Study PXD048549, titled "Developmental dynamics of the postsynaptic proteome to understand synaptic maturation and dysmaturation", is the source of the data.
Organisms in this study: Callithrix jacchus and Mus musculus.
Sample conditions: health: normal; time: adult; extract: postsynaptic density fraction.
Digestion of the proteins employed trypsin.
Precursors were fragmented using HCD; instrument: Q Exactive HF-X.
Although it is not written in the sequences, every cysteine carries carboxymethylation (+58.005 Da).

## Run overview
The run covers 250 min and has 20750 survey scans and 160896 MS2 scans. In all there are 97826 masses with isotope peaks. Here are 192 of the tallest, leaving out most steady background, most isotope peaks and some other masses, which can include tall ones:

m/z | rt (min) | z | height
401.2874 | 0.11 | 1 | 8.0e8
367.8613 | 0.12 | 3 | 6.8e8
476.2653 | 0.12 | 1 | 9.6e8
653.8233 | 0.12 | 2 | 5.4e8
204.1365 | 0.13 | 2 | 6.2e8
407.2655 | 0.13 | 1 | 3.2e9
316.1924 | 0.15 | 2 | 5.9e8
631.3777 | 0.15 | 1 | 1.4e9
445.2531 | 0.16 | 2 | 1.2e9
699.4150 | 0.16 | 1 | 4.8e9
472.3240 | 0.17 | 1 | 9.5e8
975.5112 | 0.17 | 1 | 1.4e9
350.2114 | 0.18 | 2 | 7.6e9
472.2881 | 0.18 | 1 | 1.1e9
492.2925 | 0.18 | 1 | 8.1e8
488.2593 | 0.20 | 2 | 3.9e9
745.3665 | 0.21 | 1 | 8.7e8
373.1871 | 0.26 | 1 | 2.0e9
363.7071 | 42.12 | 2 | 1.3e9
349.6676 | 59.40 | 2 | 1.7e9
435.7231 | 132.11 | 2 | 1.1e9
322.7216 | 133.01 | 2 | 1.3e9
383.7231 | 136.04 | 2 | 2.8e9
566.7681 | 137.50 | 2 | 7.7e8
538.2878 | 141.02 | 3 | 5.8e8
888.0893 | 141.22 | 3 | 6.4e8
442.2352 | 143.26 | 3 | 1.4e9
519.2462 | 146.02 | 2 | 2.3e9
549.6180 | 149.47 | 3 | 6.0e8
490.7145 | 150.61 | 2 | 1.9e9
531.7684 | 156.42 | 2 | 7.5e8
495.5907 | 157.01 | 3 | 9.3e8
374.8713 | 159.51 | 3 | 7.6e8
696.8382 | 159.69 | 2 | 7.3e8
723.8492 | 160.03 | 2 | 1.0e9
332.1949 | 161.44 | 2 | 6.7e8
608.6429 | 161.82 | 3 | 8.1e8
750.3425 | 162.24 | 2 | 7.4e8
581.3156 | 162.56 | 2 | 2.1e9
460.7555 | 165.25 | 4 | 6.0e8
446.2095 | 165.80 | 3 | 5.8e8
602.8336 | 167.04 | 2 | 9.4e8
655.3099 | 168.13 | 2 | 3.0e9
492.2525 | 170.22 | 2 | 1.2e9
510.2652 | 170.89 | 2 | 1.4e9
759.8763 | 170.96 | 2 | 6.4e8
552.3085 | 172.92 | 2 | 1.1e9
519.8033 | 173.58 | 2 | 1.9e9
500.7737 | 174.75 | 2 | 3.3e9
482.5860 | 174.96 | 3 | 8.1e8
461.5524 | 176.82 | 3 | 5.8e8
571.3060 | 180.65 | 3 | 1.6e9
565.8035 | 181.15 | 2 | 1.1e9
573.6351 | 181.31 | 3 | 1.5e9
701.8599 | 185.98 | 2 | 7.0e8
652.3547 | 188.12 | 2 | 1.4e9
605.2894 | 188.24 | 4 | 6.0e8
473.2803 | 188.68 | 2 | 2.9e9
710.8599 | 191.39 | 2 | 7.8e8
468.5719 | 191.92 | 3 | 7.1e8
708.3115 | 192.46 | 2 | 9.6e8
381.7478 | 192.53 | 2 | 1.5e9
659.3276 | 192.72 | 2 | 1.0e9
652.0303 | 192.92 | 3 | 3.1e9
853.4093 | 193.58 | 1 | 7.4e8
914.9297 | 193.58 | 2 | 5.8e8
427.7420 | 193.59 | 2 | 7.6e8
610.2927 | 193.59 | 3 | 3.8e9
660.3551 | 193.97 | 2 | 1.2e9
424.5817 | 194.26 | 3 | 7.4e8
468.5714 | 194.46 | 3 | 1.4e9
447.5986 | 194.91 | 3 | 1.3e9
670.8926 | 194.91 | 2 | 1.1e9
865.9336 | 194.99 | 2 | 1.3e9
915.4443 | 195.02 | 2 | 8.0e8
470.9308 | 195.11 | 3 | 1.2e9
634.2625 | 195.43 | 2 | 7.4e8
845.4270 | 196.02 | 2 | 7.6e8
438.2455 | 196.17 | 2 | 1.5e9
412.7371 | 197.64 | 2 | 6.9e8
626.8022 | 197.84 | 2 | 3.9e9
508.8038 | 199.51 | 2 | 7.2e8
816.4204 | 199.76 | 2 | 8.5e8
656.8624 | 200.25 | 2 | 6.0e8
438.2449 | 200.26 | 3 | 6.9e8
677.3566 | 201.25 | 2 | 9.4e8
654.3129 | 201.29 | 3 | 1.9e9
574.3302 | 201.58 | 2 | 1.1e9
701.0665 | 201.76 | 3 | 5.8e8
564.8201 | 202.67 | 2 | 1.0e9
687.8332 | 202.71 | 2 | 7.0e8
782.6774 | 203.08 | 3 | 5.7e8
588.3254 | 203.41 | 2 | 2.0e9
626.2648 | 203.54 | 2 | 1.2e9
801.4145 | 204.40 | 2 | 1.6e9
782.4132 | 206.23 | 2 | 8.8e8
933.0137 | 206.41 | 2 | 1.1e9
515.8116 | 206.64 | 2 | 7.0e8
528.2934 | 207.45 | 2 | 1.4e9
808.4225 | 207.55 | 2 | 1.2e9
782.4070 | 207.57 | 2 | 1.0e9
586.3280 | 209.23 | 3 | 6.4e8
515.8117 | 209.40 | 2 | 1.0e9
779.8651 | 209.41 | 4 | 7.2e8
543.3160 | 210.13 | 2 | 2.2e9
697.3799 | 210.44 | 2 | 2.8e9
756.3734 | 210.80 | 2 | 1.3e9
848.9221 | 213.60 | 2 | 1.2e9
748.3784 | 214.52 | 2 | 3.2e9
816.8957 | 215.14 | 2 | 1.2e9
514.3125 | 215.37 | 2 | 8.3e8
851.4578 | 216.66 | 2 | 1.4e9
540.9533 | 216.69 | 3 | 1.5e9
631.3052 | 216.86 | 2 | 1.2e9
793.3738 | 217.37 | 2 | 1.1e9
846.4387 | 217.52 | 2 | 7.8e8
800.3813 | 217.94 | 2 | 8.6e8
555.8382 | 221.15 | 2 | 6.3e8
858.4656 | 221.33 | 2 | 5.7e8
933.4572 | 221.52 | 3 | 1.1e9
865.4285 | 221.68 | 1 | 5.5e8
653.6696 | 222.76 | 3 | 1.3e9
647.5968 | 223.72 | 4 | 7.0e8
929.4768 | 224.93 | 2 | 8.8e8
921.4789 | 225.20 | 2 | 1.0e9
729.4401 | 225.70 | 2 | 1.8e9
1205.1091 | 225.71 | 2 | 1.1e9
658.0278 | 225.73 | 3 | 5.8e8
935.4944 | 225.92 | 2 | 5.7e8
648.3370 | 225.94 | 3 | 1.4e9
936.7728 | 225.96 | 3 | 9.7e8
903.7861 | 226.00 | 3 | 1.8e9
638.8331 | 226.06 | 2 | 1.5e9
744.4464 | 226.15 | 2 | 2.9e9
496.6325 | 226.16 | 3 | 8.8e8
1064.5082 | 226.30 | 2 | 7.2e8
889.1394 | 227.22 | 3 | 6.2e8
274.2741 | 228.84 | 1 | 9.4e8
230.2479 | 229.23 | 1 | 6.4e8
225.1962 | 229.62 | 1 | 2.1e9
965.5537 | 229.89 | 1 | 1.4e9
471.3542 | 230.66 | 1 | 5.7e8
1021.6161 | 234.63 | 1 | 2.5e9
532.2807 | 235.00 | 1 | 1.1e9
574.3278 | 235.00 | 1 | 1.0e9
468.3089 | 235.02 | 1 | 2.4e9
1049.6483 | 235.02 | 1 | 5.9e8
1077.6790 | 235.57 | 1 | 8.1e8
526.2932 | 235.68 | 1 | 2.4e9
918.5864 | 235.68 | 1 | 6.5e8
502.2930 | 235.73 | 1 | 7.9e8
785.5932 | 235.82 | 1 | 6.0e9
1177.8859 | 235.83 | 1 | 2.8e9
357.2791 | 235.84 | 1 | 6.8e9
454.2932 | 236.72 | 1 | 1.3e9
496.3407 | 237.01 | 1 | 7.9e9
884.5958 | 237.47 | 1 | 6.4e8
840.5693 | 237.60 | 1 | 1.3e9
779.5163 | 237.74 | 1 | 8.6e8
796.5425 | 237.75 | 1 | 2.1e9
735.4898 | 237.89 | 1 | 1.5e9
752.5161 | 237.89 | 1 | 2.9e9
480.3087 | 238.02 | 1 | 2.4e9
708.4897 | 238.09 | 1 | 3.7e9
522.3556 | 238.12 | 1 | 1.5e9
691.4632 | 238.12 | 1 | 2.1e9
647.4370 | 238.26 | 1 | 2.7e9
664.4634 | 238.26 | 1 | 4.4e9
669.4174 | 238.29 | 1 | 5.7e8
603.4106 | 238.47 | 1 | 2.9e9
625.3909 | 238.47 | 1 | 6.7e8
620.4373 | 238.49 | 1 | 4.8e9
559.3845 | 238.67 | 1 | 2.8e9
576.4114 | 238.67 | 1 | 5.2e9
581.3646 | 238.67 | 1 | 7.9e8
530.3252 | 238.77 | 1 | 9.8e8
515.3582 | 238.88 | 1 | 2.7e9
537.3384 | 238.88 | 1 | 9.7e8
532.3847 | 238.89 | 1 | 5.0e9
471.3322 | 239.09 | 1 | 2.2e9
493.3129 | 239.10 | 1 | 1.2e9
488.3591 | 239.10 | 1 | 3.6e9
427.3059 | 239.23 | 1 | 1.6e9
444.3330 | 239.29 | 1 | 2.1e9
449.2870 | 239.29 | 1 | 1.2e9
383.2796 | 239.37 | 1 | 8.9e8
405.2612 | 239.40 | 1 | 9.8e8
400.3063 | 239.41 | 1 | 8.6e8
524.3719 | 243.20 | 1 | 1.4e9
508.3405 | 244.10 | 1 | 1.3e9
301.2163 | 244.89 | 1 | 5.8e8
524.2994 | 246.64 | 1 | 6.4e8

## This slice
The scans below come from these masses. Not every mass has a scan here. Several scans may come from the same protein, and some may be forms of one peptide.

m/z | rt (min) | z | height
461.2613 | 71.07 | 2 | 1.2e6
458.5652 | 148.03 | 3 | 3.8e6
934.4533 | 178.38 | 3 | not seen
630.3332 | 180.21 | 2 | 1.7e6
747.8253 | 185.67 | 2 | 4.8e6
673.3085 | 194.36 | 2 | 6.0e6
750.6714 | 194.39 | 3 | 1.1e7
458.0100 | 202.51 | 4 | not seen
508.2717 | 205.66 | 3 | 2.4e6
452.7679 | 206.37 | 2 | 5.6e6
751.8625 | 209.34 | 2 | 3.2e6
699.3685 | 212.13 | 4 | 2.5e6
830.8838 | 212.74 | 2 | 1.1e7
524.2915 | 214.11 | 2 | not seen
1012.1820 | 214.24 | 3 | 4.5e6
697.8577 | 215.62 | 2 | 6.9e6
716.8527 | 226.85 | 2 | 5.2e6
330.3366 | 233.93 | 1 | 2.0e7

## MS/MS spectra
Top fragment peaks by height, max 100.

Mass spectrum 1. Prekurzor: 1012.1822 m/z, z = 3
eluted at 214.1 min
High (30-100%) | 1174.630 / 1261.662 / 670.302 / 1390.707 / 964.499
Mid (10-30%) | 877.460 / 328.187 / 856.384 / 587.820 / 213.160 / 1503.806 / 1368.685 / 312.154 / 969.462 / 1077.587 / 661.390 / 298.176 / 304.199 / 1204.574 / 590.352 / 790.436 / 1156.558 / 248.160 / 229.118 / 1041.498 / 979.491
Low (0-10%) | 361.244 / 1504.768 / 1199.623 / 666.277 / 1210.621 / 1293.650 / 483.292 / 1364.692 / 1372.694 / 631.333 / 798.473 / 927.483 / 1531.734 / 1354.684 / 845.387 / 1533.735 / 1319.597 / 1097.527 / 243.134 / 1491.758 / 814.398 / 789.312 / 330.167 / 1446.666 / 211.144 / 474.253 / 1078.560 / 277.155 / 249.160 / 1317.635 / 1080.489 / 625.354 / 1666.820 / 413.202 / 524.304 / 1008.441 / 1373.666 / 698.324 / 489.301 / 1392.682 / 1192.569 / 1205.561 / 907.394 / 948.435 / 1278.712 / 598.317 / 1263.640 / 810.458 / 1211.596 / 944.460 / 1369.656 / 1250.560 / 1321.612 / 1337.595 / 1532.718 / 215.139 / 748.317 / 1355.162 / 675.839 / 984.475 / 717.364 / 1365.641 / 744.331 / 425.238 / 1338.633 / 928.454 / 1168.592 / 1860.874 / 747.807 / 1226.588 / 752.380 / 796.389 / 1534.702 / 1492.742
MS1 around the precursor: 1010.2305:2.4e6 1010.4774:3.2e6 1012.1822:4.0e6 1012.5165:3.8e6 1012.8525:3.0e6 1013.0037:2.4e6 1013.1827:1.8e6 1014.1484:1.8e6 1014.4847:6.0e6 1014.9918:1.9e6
Matches:
1. VIDPVTGKPCAGTAYLESPLSSEATQLTK, confident, 99%
Marked peaks:
211.144  int PL
213.160  b2
215.139  int LT
229.118  int ID
243.134  int LE
248.160  y2
249.160  int YL-28
277.155  int YL
298.176  int PVT
312.154  int DPV
328.187  b3
330.167  int LES
361.244  y3
413.202  int DPVT
425.238  b4
483.292  int PVTGK
489.301  y4
524.304  b5
587.820  y11^2+
590.352  y5
625.354  b6
631.333  y12^2+
661.390  y6
675.839  b14-18^2+
790.436  y7
810.458  b8
814.398  b16-17^2+
877.460  y8
964.499  y9
979.491  b19^2+
1077.587  y10
1174.630  y11
1261.662  y12
1368.685  b14
1372.694  y13-18
1373.666  y13-17
1390.707  y13
1503.806  y14
1531.734  b15
1860.874  b18

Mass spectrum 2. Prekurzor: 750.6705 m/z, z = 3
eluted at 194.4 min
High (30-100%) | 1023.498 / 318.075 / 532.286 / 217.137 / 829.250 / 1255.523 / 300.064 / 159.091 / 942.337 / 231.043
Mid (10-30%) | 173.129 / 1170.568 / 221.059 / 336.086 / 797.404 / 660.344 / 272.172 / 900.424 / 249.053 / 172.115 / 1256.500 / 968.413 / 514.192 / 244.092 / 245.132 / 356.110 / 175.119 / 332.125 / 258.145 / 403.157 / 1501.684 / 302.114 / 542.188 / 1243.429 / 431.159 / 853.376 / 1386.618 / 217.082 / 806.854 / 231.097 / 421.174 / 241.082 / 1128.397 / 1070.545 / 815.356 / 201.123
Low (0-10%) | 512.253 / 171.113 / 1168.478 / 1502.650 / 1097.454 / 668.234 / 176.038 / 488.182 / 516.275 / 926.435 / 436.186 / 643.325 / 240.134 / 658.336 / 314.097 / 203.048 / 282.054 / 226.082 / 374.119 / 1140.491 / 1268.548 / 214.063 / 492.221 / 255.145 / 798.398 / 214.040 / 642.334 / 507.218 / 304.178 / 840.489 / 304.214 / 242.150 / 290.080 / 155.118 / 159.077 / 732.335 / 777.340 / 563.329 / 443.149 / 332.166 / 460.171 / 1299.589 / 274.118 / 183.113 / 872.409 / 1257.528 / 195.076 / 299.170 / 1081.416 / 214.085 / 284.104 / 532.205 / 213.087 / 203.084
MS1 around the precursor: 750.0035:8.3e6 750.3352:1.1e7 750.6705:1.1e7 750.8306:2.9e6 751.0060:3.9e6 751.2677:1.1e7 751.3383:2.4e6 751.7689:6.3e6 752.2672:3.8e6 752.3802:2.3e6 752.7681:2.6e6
Matches:
1. CSSIGIQDSEFPEHQPYPR as its M+2 isotope, confident, 99%
Marked peaks:
171.113  int IG
173.129  int SI-28
175.119  y1
183.113  int SI-18
201.123  int SI
217.082  int SE
221.059  a2
231.043  b2-18
240.134  int SIG-18
242.150  int IQ
244.092  int QD
249.053  b2
255.145  y2-17
258.145  int SIG
272.172  y2
299.170  int GIQ
318.075  b3-18
336.086  b3
431.159  b4-18
488.182  b5-18
492.221  int PEHQ
512.253  y8^2+
532.286  y4
643.325  y5-17
660.344  y5
797.404  y6
806.854  y13-17^2+
815.356  y13^2+
900.424  y15^2+
926.435  y7
1023.498  y8
1170.568  y9
1501.684  y12

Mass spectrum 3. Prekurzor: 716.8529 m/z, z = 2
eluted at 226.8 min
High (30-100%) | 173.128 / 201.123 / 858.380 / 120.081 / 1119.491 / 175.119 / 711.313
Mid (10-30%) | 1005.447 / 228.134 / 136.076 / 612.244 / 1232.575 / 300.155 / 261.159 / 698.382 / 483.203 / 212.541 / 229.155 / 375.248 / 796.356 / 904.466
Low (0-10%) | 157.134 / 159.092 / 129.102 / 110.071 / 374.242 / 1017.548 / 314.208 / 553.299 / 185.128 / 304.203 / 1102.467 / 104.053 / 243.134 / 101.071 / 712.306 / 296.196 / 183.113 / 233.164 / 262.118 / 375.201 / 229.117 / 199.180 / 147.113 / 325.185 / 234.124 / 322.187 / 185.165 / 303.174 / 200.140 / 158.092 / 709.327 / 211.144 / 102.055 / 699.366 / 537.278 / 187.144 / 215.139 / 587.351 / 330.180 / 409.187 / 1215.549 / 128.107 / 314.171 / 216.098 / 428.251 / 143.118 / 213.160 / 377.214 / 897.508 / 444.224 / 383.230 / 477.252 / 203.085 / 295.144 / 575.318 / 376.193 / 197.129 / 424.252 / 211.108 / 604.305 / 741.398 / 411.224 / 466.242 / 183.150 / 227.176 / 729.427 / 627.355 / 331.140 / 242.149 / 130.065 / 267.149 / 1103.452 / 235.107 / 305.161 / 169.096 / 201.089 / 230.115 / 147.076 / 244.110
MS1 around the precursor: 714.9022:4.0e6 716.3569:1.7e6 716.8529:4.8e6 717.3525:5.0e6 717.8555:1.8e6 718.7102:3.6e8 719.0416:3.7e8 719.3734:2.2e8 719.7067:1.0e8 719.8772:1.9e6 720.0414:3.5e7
Matches:
1. SIINFFVECFR, confident, 99%
Marked peaks:
102.055  imm. E
120.081  imm. F
158.092  y1-17
173.128  a2
175.119  y1
183.113  b2-18
199.180  int II-28
200.140  int IN-28
201.123  b2
211.108  int VE-18
227.176  int II
228.134  int IN
229.117  int VE
234.124  int NF-28
262.118  int NF
267.149  int FF-28
295.144  int FF
296.196  b3-18
305.161  y2-17
314.208  b3
322.187  y2
375.201  int INF
409.187  int NFF
411.224  b4-17
428.251  b4
483.203  y3
575.318  b5
612.244  y4
711.313  y5
858.380  y6
1005.447  y7
1102.467  y8-17
1119.491  y8
1215.549  y9-17
1232.575  y9

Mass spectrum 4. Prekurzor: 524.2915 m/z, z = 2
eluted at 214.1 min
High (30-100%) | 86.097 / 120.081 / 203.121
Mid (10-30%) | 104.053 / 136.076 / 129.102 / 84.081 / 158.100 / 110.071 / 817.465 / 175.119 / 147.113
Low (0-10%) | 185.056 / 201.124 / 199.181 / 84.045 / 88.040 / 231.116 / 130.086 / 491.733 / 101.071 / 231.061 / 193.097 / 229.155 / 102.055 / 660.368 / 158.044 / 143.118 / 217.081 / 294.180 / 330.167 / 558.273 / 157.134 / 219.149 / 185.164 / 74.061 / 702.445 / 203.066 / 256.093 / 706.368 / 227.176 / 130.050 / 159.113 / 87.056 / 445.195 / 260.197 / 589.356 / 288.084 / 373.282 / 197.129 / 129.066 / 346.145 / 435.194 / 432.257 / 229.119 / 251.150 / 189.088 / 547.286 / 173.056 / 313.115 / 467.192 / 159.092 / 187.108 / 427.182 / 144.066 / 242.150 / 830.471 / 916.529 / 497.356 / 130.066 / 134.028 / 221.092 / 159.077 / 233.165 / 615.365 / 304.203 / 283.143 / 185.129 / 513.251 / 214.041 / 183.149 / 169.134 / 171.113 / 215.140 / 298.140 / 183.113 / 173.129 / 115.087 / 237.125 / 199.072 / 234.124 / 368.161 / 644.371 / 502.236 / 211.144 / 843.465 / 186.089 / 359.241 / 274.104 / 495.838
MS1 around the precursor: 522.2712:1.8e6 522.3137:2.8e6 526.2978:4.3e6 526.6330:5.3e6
Matches:
1. MVDLSELLK, confident, 99%
Marked peaks:
84.045  imm. E-18
84.081  imm. K-17
86.097  imm. L/I
88.040  imm. D
102.055  imm. E
104.053  imm. M
129.102  y1-18
130.086  y1-17
147.113  y1
203.121  a2
231.116  b2
260.197  y2
330.167  int LSE
346.145  b3
373.282  y3
445.195  int DLSE
589.356  y5
702.445  y6
817.465  y7
916.529  y8

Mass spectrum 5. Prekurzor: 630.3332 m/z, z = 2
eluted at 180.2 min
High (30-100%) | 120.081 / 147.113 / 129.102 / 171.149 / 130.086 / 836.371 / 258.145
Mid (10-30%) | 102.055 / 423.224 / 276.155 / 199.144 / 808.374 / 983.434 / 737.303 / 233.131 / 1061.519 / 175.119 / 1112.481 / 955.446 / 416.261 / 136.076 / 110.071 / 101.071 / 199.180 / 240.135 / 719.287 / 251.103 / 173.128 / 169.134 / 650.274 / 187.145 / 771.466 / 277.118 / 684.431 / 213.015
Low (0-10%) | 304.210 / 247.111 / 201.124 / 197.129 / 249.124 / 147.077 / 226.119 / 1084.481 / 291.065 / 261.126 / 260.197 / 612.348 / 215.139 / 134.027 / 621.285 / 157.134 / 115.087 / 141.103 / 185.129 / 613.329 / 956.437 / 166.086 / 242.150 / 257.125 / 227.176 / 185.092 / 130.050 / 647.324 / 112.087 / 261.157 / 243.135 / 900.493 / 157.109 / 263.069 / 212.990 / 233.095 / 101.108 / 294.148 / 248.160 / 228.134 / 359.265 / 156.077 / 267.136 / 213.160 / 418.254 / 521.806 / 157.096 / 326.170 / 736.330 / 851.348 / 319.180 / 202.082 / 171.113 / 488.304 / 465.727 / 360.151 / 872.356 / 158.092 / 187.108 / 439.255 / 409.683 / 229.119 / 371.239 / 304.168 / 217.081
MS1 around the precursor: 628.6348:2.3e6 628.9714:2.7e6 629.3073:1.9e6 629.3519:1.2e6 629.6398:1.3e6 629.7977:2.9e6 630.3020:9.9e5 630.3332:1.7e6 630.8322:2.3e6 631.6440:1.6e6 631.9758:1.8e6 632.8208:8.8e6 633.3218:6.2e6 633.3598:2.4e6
Matches:
1. VVCESPVEIVK, confident, 99%
Marked peaks:
101.108  imm. K
102.055  imm. E
129.102  y1-18
130.086  y1-17
147.113  y1
171.149  a2
199.144  b2
326.170  int PVE
359.265  y3
439.255  int PVEI
488.304  y4
684.431  y6
771.466  y7
1061.519  y9

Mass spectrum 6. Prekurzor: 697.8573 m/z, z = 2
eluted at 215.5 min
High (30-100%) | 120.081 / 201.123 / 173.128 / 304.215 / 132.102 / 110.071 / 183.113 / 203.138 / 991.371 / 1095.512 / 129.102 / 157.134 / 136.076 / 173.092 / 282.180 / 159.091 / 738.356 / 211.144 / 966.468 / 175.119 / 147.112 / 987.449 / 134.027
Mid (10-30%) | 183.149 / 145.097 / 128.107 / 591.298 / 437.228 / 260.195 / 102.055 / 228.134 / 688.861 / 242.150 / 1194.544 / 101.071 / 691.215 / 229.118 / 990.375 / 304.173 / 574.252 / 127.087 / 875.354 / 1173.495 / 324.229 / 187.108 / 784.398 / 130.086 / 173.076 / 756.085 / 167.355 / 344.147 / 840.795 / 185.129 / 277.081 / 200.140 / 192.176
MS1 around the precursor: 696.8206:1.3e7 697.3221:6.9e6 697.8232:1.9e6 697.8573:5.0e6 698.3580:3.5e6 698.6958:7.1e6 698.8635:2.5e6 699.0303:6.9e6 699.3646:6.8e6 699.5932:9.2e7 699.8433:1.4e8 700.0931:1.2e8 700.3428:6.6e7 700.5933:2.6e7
Matches:
1. VTVEDLFSEDLK, confident, 98%
Marked peaks:
102.055  imm. E
120.081  imm. F
129.102  y1-18
130.086  y1-17
147.112  y1
173.128  a2
183.113  b2-18
201.123  b2
260.195  y2
282.180  b3-18
591.298  y5
688.861  p-18^2+
738.356  y6
966.468  y8
1095.512  y9

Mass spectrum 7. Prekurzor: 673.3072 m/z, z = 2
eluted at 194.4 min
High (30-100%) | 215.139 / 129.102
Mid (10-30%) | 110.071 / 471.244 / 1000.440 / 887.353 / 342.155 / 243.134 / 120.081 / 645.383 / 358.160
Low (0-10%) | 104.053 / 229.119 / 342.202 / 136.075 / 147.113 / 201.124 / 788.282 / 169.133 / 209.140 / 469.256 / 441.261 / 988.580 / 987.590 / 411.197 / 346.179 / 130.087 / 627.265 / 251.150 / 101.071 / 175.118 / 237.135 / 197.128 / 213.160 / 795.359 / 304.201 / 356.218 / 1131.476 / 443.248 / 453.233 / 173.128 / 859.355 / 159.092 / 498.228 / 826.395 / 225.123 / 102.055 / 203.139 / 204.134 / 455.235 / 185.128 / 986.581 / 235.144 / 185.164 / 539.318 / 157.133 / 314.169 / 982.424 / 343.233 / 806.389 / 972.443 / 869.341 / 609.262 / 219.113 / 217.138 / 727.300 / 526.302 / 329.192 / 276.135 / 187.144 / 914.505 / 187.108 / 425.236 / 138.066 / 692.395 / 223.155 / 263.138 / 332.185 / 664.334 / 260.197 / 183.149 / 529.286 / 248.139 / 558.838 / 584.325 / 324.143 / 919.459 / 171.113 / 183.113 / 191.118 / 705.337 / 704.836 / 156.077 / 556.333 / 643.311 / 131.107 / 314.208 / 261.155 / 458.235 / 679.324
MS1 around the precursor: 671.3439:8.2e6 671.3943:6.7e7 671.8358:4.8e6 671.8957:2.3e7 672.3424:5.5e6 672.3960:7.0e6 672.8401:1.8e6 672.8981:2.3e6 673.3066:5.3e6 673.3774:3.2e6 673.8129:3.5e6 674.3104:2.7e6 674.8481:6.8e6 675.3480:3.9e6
Matches:
1. SSVHSECVLMPV, confident, 99%
Marked peaks:
102.055  imm. E
104.053  imm. M
110.071  imm. H
197.128  y2-18
215.139  y2
346.179  y3
411.197  b4
498.228  b5
609.262  b6-18
627.265  b6
788.282  b7
859.355  a8
869.341  b8-18
887.353  b8
972.443  a9
982.424  b9-18
1000.440  b9
1131.476  b10

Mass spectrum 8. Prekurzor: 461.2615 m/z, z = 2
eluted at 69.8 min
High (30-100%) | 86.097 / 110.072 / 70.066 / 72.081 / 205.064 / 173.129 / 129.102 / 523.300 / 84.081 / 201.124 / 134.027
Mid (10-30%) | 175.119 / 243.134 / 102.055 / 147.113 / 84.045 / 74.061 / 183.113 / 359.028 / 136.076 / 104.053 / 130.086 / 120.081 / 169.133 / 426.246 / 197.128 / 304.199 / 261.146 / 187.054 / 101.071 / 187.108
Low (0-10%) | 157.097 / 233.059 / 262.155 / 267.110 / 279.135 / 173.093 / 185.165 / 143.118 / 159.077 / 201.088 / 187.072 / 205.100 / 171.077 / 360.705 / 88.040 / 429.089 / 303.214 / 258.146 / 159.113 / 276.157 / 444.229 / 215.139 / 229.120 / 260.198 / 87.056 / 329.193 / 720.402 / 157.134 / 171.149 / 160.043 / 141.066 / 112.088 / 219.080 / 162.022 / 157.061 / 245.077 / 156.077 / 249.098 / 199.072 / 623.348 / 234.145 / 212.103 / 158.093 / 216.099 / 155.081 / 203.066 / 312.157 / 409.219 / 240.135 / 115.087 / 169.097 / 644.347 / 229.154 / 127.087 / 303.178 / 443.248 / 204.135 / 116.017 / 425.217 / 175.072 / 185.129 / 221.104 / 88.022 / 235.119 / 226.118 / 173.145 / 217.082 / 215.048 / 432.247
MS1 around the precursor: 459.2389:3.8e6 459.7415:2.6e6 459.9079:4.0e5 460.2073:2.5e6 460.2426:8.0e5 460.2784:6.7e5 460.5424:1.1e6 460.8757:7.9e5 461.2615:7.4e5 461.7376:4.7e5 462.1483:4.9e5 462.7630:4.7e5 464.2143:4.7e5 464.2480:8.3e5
Matches:
1. TIPSPPPGR, confident, 98%
Marked peaks:
70.066  imm. P
74.061  a1
86.097  imm. L/I
112.088  imm. R-17
158.093  y1-17
175.119  y1
197.128  b2-18
215.139  b2
262.155  y5^2+
329.193  y3
409.219  y4-17
426.246  y4
523.300  y5

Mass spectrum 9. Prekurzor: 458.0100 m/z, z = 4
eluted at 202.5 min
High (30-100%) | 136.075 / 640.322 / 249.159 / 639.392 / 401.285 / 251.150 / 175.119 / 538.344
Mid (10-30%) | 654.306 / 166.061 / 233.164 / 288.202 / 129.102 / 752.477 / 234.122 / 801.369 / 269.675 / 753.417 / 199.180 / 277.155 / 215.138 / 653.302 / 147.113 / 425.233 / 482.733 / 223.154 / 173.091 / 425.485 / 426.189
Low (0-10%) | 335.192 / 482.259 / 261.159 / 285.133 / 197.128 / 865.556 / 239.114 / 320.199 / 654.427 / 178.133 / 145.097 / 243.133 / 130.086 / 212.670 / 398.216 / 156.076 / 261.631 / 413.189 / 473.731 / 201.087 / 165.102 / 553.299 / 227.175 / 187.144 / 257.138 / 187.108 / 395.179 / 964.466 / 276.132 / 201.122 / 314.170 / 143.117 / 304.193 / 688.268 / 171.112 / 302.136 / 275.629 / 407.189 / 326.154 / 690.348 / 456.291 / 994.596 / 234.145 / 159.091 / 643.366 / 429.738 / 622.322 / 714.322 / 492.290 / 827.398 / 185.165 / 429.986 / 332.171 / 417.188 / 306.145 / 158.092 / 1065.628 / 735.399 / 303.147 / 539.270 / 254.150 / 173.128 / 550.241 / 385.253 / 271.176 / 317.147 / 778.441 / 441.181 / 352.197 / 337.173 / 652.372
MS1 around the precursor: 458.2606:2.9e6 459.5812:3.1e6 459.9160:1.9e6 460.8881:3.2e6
Matches:
1. IHFQHTAELITHLIR, confident, 99%
Marked peaks:
158.092  y1-17
175.119  y1
223.154  a2
251.150  b2
261.159  y4-17^2+
269.675  y4^2+
271.176  y2-17
288.202  y2
302.136  int TAE
314.170  int AEL
320.199  y5^2+
332.171  b5^2+
352.197  int ITH
398.216  b3
401.285  y3
413.189  int HFQ
429.738  y14^4+
429.986  y14^4+ M+1
473.731  b8-18^2+
482.733  b8^2+
538.344  y4
539.270  b9^2+
639.392  y5
643.366  y11-18^2+
652.372  y11^2+
752.477  y6
865.556  y7
964.466  b8
994.596  y8
1065.628  y9

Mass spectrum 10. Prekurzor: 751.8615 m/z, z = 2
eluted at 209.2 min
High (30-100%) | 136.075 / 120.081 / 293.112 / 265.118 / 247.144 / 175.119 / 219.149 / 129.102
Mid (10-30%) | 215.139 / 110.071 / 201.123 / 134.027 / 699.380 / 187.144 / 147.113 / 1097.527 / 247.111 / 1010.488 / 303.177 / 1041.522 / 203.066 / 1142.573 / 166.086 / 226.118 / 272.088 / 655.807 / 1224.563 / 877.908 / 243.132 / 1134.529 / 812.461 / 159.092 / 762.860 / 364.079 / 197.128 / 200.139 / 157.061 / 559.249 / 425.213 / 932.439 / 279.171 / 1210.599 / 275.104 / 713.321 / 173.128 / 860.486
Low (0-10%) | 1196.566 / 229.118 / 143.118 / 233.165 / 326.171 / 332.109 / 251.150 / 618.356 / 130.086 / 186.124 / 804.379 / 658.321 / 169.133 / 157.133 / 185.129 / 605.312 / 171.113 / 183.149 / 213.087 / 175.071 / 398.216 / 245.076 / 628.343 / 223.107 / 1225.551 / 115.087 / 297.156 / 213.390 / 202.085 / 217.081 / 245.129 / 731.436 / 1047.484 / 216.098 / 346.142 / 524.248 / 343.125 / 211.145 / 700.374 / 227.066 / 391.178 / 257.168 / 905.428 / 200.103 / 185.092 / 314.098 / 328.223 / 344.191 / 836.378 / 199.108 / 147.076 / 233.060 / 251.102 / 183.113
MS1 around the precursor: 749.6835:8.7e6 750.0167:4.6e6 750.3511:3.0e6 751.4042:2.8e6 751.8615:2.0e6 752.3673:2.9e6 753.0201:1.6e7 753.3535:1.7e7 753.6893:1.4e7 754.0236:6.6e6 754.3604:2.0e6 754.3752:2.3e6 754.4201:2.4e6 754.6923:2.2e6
Matches:
1. YEISPDREYALF, possible, 50%
Marked peaks:
120.081  imm. F
136.075  imm. Y
166.086  y1
265.118  a2
275.104  b2-18
279.171  y2
293.112  b2
1010.488  y8
1097.527  y9
1210.599  y10
1224.563  b10

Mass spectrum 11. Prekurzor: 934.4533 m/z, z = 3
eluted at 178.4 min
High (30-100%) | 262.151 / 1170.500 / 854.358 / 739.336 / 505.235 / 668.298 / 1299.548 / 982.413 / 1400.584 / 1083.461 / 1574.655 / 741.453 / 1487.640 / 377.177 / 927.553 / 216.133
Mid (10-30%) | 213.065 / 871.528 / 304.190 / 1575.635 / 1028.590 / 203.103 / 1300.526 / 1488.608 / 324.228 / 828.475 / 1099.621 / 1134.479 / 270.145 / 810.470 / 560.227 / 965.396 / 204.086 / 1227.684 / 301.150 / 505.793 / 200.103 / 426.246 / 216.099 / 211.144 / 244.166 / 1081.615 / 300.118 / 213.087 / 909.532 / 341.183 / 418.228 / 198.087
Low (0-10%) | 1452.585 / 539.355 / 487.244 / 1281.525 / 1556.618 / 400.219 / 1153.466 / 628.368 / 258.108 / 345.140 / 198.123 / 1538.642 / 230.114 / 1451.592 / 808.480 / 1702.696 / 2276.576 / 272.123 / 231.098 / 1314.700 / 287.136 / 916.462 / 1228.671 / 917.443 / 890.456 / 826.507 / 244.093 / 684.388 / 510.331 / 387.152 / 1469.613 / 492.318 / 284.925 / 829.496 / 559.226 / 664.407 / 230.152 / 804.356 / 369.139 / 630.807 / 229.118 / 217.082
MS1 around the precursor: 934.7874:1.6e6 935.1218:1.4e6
Matches:
1. TTSKPLISVTAQSSTESTQDAYQDSR, confident, 99%
Marked peaks:
198.087  int QS-18
198.123  int SK-18
200.103  int AQ
203.103  b2
211.144  int PL
213.087  int TE-18
216.099  int QS
216.133  int SK
217.082  int ES
230.114  int TQ
231.098  int TE
244.093  int QD
262.151  y2
272.123  b3-18
287.136  int AQS
301.150  int TAQ
324.228  int PLI
345.140  int TQD
377.177  y3
400.219  b4-18
418.228  b4
505.235  y4
505.793  b10-18^2+
510.331  int PLISV
628.368  b6
668.298  y5
739.336  y6
741.453  b7
810.470  b8-18
828.475  b8
854.358  y7
909.532  b9-18
927.553  b9
965.396  y8-17
982.413  y8
1028.590  b10
1081.615  b11-18
1083.461  y9
1099.621  b11
1153.466  y10-17
1170.500  y10
1227.684  b12
1281.525  y11-18
1299.548  y11
1314.700  b13
1400.584  y12
1469.613  y13-18
1487.640  y13
1556.618  y14-18
1574.655  y14
1702.696  y15

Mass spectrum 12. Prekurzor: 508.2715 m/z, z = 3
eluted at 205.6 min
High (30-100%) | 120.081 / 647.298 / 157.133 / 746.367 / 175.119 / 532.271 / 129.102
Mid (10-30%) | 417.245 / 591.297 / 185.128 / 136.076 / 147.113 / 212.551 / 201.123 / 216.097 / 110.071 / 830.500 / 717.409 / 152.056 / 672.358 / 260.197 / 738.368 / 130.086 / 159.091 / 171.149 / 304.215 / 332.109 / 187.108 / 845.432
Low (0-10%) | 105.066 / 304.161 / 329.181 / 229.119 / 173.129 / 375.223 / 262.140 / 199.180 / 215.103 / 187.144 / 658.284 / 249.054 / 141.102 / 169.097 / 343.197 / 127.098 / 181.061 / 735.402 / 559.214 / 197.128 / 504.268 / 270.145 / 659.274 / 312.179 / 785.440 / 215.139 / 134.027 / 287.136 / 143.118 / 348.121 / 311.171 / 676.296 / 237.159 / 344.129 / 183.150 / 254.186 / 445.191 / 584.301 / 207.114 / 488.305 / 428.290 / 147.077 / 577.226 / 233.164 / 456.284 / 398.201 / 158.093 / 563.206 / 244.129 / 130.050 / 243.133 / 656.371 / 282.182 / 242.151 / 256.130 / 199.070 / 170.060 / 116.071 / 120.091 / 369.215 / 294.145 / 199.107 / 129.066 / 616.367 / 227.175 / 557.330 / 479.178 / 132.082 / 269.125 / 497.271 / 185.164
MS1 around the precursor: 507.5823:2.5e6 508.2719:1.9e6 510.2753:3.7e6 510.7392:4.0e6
Against scan 6, this peptide measures about 128.09 Da heavier. Recurring here: that scan's y1, y2, y5 and y6.
Matches:
1. KVTVEDLFSEDLK, confident, 99%
Marked peaks:
120.081  imm. F
129.102  y1-18
130.086  y1-17
147.113  y1
260.197  y2
332.109  int SED
375.223  y3
428.290  b4
445.191  int TVED
479.178  int FSED
504.268  y4
557.330  b5
591.297  y5
672.358  b6
738.368  y6
785.440  b7

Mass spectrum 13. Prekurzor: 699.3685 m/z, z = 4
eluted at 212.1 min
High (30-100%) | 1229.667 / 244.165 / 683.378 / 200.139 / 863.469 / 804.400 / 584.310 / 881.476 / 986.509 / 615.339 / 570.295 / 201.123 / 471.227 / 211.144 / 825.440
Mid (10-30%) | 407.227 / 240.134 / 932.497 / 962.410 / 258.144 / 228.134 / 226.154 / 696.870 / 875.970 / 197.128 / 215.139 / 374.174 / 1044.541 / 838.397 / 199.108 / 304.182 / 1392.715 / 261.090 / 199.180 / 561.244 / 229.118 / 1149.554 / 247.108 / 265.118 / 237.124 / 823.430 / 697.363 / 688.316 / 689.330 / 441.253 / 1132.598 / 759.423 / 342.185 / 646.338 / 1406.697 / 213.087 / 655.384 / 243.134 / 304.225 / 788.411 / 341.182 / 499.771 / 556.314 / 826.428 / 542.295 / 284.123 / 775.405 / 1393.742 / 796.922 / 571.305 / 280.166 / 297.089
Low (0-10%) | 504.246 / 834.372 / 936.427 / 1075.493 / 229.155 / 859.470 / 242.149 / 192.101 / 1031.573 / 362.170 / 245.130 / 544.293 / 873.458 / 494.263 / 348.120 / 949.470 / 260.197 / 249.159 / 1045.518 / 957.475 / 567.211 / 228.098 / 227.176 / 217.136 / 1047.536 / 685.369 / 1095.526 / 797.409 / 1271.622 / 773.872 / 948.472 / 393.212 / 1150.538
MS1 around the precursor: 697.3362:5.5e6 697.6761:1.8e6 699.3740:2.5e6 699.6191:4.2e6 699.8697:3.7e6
Matches:
1. VPLMELPTYTGSIYPTVKPYHYPK, confident, 98%
Marked peaks:
197.128  b2
199.108  int PT
201.123  int SI
211.144  int PL
215.139  int EL-28
217.136  int LM-28
226.154  y2-18
237.124  int TY-28
240.134  int GSI-18
243.134  int EL
244.165  y2
245.130  int LM
247.108  int TY-18
258.144  int GSI
261.090  int ME
265.118  int TY
342.185  int PLM
362.170  int PTY
374.174  int LME
407.227  y3
441.253  b4
471.227  int PLME
544.293  y4
561.244  int PYHY
570.295  b5
584.310  y15^3+
615.339  y10^2+
655.384  a6
683.378  b6
696.870  y11^2+
788.411  y13-17^2+
796.922  y13^2+
804.400  y6
825.440  y14^2+
863.469  b8-18
875.970  y15^2+
881.476  b8
932.497  y7
948.472  y16-18^2+
957.475  y16^2+
1031.573  y8
1044.541  b9
1047.536  y18-18^2+
1132.598  y9
1229.667  y10
1271.622  b12-18
1392.715  y11

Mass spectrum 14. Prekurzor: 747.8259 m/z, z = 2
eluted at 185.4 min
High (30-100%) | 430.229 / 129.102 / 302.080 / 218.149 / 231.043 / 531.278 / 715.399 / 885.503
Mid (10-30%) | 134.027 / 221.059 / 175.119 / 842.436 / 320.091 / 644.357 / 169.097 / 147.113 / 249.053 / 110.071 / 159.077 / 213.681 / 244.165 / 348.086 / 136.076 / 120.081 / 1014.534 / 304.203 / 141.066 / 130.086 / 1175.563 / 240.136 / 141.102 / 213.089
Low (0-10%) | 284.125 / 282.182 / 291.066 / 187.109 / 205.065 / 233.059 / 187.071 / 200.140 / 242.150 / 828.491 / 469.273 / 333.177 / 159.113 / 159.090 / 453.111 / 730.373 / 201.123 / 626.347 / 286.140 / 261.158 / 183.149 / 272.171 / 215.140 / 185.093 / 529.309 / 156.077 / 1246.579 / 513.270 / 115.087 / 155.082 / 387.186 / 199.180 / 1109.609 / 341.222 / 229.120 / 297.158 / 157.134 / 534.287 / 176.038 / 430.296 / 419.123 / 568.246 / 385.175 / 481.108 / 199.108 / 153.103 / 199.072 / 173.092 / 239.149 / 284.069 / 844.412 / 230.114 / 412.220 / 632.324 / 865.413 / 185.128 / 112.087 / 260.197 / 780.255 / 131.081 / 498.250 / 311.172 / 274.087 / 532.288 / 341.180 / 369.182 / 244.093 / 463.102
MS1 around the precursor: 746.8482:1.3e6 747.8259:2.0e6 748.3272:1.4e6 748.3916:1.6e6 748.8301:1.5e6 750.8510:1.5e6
Matches:
1. CSACEGLALTPDAK, confident, 99%
Marked peaks:
129.102  y1-18
130.086  y1-17
131.081  int SA-28
134.027  a1
141.066  int SA-18
147.113  y1
157.134  int LA-28
159.077  int SA
185.093  int PD-28
185.128  int LA
187.071  int EG
199.108  int TP
200.140  y2-18
201.123  y2-17
205.065  int AC-28
213.089  int PD
215.140  int LT
218.149  y2
221.059  a2
231.043  b2-18
233.059  int AC
242.150  int GLA
249.053  b2
284.125  int PDA
291.066  int CE
302.080  b3-18
320.091  b3
333.177  y3
348.086  int CEG
412.220  y4-18
419.123  int ACEG
430.229  y4
453.111  a4
481.108  b4
513.270  y5-18
531.278  y5
626.347  y6-18
644.357  y6
715.399  y7
780.255  b7
828.491  y8
885.503  y9
1014.534  y10
1175.563  y11

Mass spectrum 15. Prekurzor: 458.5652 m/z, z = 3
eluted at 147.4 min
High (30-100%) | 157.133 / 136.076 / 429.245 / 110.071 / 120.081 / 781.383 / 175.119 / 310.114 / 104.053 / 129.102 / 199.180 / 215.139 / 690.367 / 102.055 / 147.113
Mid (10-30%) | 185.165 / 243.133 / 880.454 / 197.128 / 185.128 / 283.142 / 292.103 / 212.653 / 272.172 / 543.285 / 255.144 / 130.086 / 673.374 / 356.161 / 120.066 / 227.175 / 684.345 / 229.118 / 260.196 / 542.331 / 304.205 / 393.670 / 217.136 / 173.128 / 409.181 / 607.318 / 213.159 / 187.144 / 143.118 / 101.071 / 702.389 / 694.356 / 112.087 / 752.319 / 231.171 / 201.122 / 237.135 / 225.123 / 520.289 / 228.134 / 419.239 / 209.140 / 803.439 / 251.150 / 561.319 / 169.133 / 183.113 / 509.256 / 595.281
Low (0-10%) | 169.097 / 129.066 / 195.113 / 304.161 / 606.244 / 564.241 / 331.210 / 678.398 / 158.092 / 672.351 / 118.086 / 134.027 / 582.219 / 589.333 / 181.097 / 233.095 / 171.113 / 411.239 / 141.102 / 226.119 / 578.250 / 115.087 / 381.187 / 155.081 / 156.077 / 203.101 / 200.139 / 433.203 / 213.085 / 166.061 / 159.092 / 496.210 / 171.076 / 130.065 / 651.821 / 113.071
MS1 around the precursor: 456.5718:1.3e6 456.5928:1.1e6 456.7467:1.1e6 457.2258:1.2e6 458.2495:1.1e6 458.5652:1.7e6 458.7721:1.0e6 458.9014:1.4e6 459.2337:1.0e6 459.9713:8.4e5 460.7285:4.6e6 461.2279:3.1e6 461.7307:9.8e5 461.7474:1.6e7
Matches:
1. ALGDHVSSSTFPR, confident, 99%
Marked peaks:
110.071  imm. H
112.087  imm. R-17
120.081  imm. F
157.133  a2
158.092  y1-17
175.119  y1
185.128  b2
255.144  y2-17
272.172  y2
304.161  y5^2+
310.114  int GDH
409.181  int GDHV
419.239  y3
509.256  y9^2+
520.289  y4
595.281  y11^2+
607.318  y5
651.821  y12^2+
694.356  y6
781.383  y7
880.454  y8

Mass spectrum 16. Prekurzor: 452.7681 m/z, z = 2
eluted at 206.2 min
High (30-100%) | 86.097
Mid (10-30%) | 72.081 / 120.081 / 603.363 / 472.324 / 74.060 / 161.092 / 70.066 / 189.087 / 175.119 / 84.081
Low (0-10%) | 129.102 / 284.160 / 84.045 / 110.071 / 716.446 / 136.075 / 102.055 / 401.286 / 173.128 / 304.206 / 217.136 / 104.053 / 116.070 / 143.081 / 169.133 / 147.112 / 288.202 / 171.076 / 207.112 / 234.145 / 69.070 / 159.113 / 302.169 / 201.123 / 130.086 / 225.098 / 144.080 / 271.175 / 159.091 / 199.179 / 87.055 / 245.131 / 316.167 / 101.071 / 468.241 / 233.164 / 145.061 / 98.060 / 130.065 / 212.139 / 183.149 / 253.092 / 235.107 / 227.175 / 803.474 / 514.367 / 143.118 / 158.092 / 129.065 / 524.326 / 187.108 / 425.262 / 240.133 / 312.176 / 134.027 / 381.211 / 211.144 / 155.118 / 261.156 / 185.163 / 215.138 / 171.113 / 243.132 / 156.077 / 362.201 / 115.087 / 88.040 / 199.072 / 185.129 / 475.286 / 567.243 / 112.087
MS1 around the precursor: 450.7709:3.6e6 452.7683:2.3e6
Matches:
1. TSLMALLR, confident, 99%
Marked peaks:
74.060  a1
86.097  imm. L/I
104.053  imm. M
112.087  imm. R-17
158.092  y1-17
161.092  a2
171.076  b2-18
173.128  int SL-28
175.119  y1
185.129  int AL
189.087  b2
199.179  int LL-28
201.123  int SL
217.136  int LM-28
227.175  int LL
245.131  int LM
271.175  y2-17
284.160  b3-18
288.202  y2
302.169  b3
316.167  int LMA
401.286  y3
472.324  y4
603.363  y5
716.446  y6
803.474  y7

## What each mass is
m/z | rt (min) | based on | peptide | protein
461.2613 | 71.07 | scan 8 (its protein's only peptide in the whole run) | TIPSPPPGR | LMO2 (rests on one peptide)
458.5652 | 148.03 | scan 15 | ALGDHVSSSTFPR | DLGAP2
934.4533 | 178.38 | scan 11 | TTSKPLISVTAQSSTESTQDAYQDSR | DLGAP2
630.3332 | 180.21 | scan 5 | VVCESPVEIVK | BCAS1
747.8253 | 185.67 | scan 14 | CSACEGLALTPDAK | DLGAP2
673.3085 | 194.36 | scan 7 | SSVHSECVLMPV | DLGAP2
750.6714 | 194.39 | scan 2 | CSSIGIQDSEFPEHQPYPR as its M+2 isotope | DLGAP2
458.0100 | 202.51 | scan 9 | IHFQHTAELITHLIR | DPP6
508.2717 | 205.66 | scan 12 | KVTVEDLFSEDLK | DPP6
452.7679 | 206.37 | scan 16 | TSLMALLR | BCAS1
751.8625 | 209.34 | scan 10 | YEISPDREYALF (uncertain) | DPP6, if the peptide is right
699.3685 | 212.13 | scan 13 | VPLMELPTYTGSIYPTVKPYHYPK | DPP6
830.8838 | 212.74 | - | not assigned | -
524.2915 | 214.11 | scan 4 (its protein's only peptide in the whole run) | MVDLSELLK | HMOX2 (rests on one peptide)
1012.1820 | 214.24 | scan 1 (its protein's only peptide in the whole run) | VIDPVTGKPCAGTAYLESPLSSEATQLTK | MRPS17 (rests on one peptide)
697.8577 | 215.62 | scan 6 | VTVEDLFSEDLK | DPP6
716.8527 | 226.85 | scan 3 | SIINFFVECFR | DPP6
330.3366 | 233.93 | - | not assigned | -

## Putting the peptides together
- Scans 2, 7, 11, 14 and 15: 5 peptides of DLG associated protein 2 (DLGAP2, A0A2R8M890). These scans cover residues 137-161, 349-362, 619-644 and 712-730 of its 1053 residues.
- Scans 3, 6, 9, 12 and 13: 5 peptides of A-type potassium channel modulatory protein DPP6 (DPP6, U3BMH7). These scans cover residues 129-141, 322-345, 794-808 and 837-847 of its 864 residues. Scan 10 may belong here too.
- Scans 5 and 16: 2 peptides of Brain enriched myelin associated protein 1 (BCAS1, A0A8I4A4E4). These scans cover residues 462-472 and 508-515 of its 651 residues.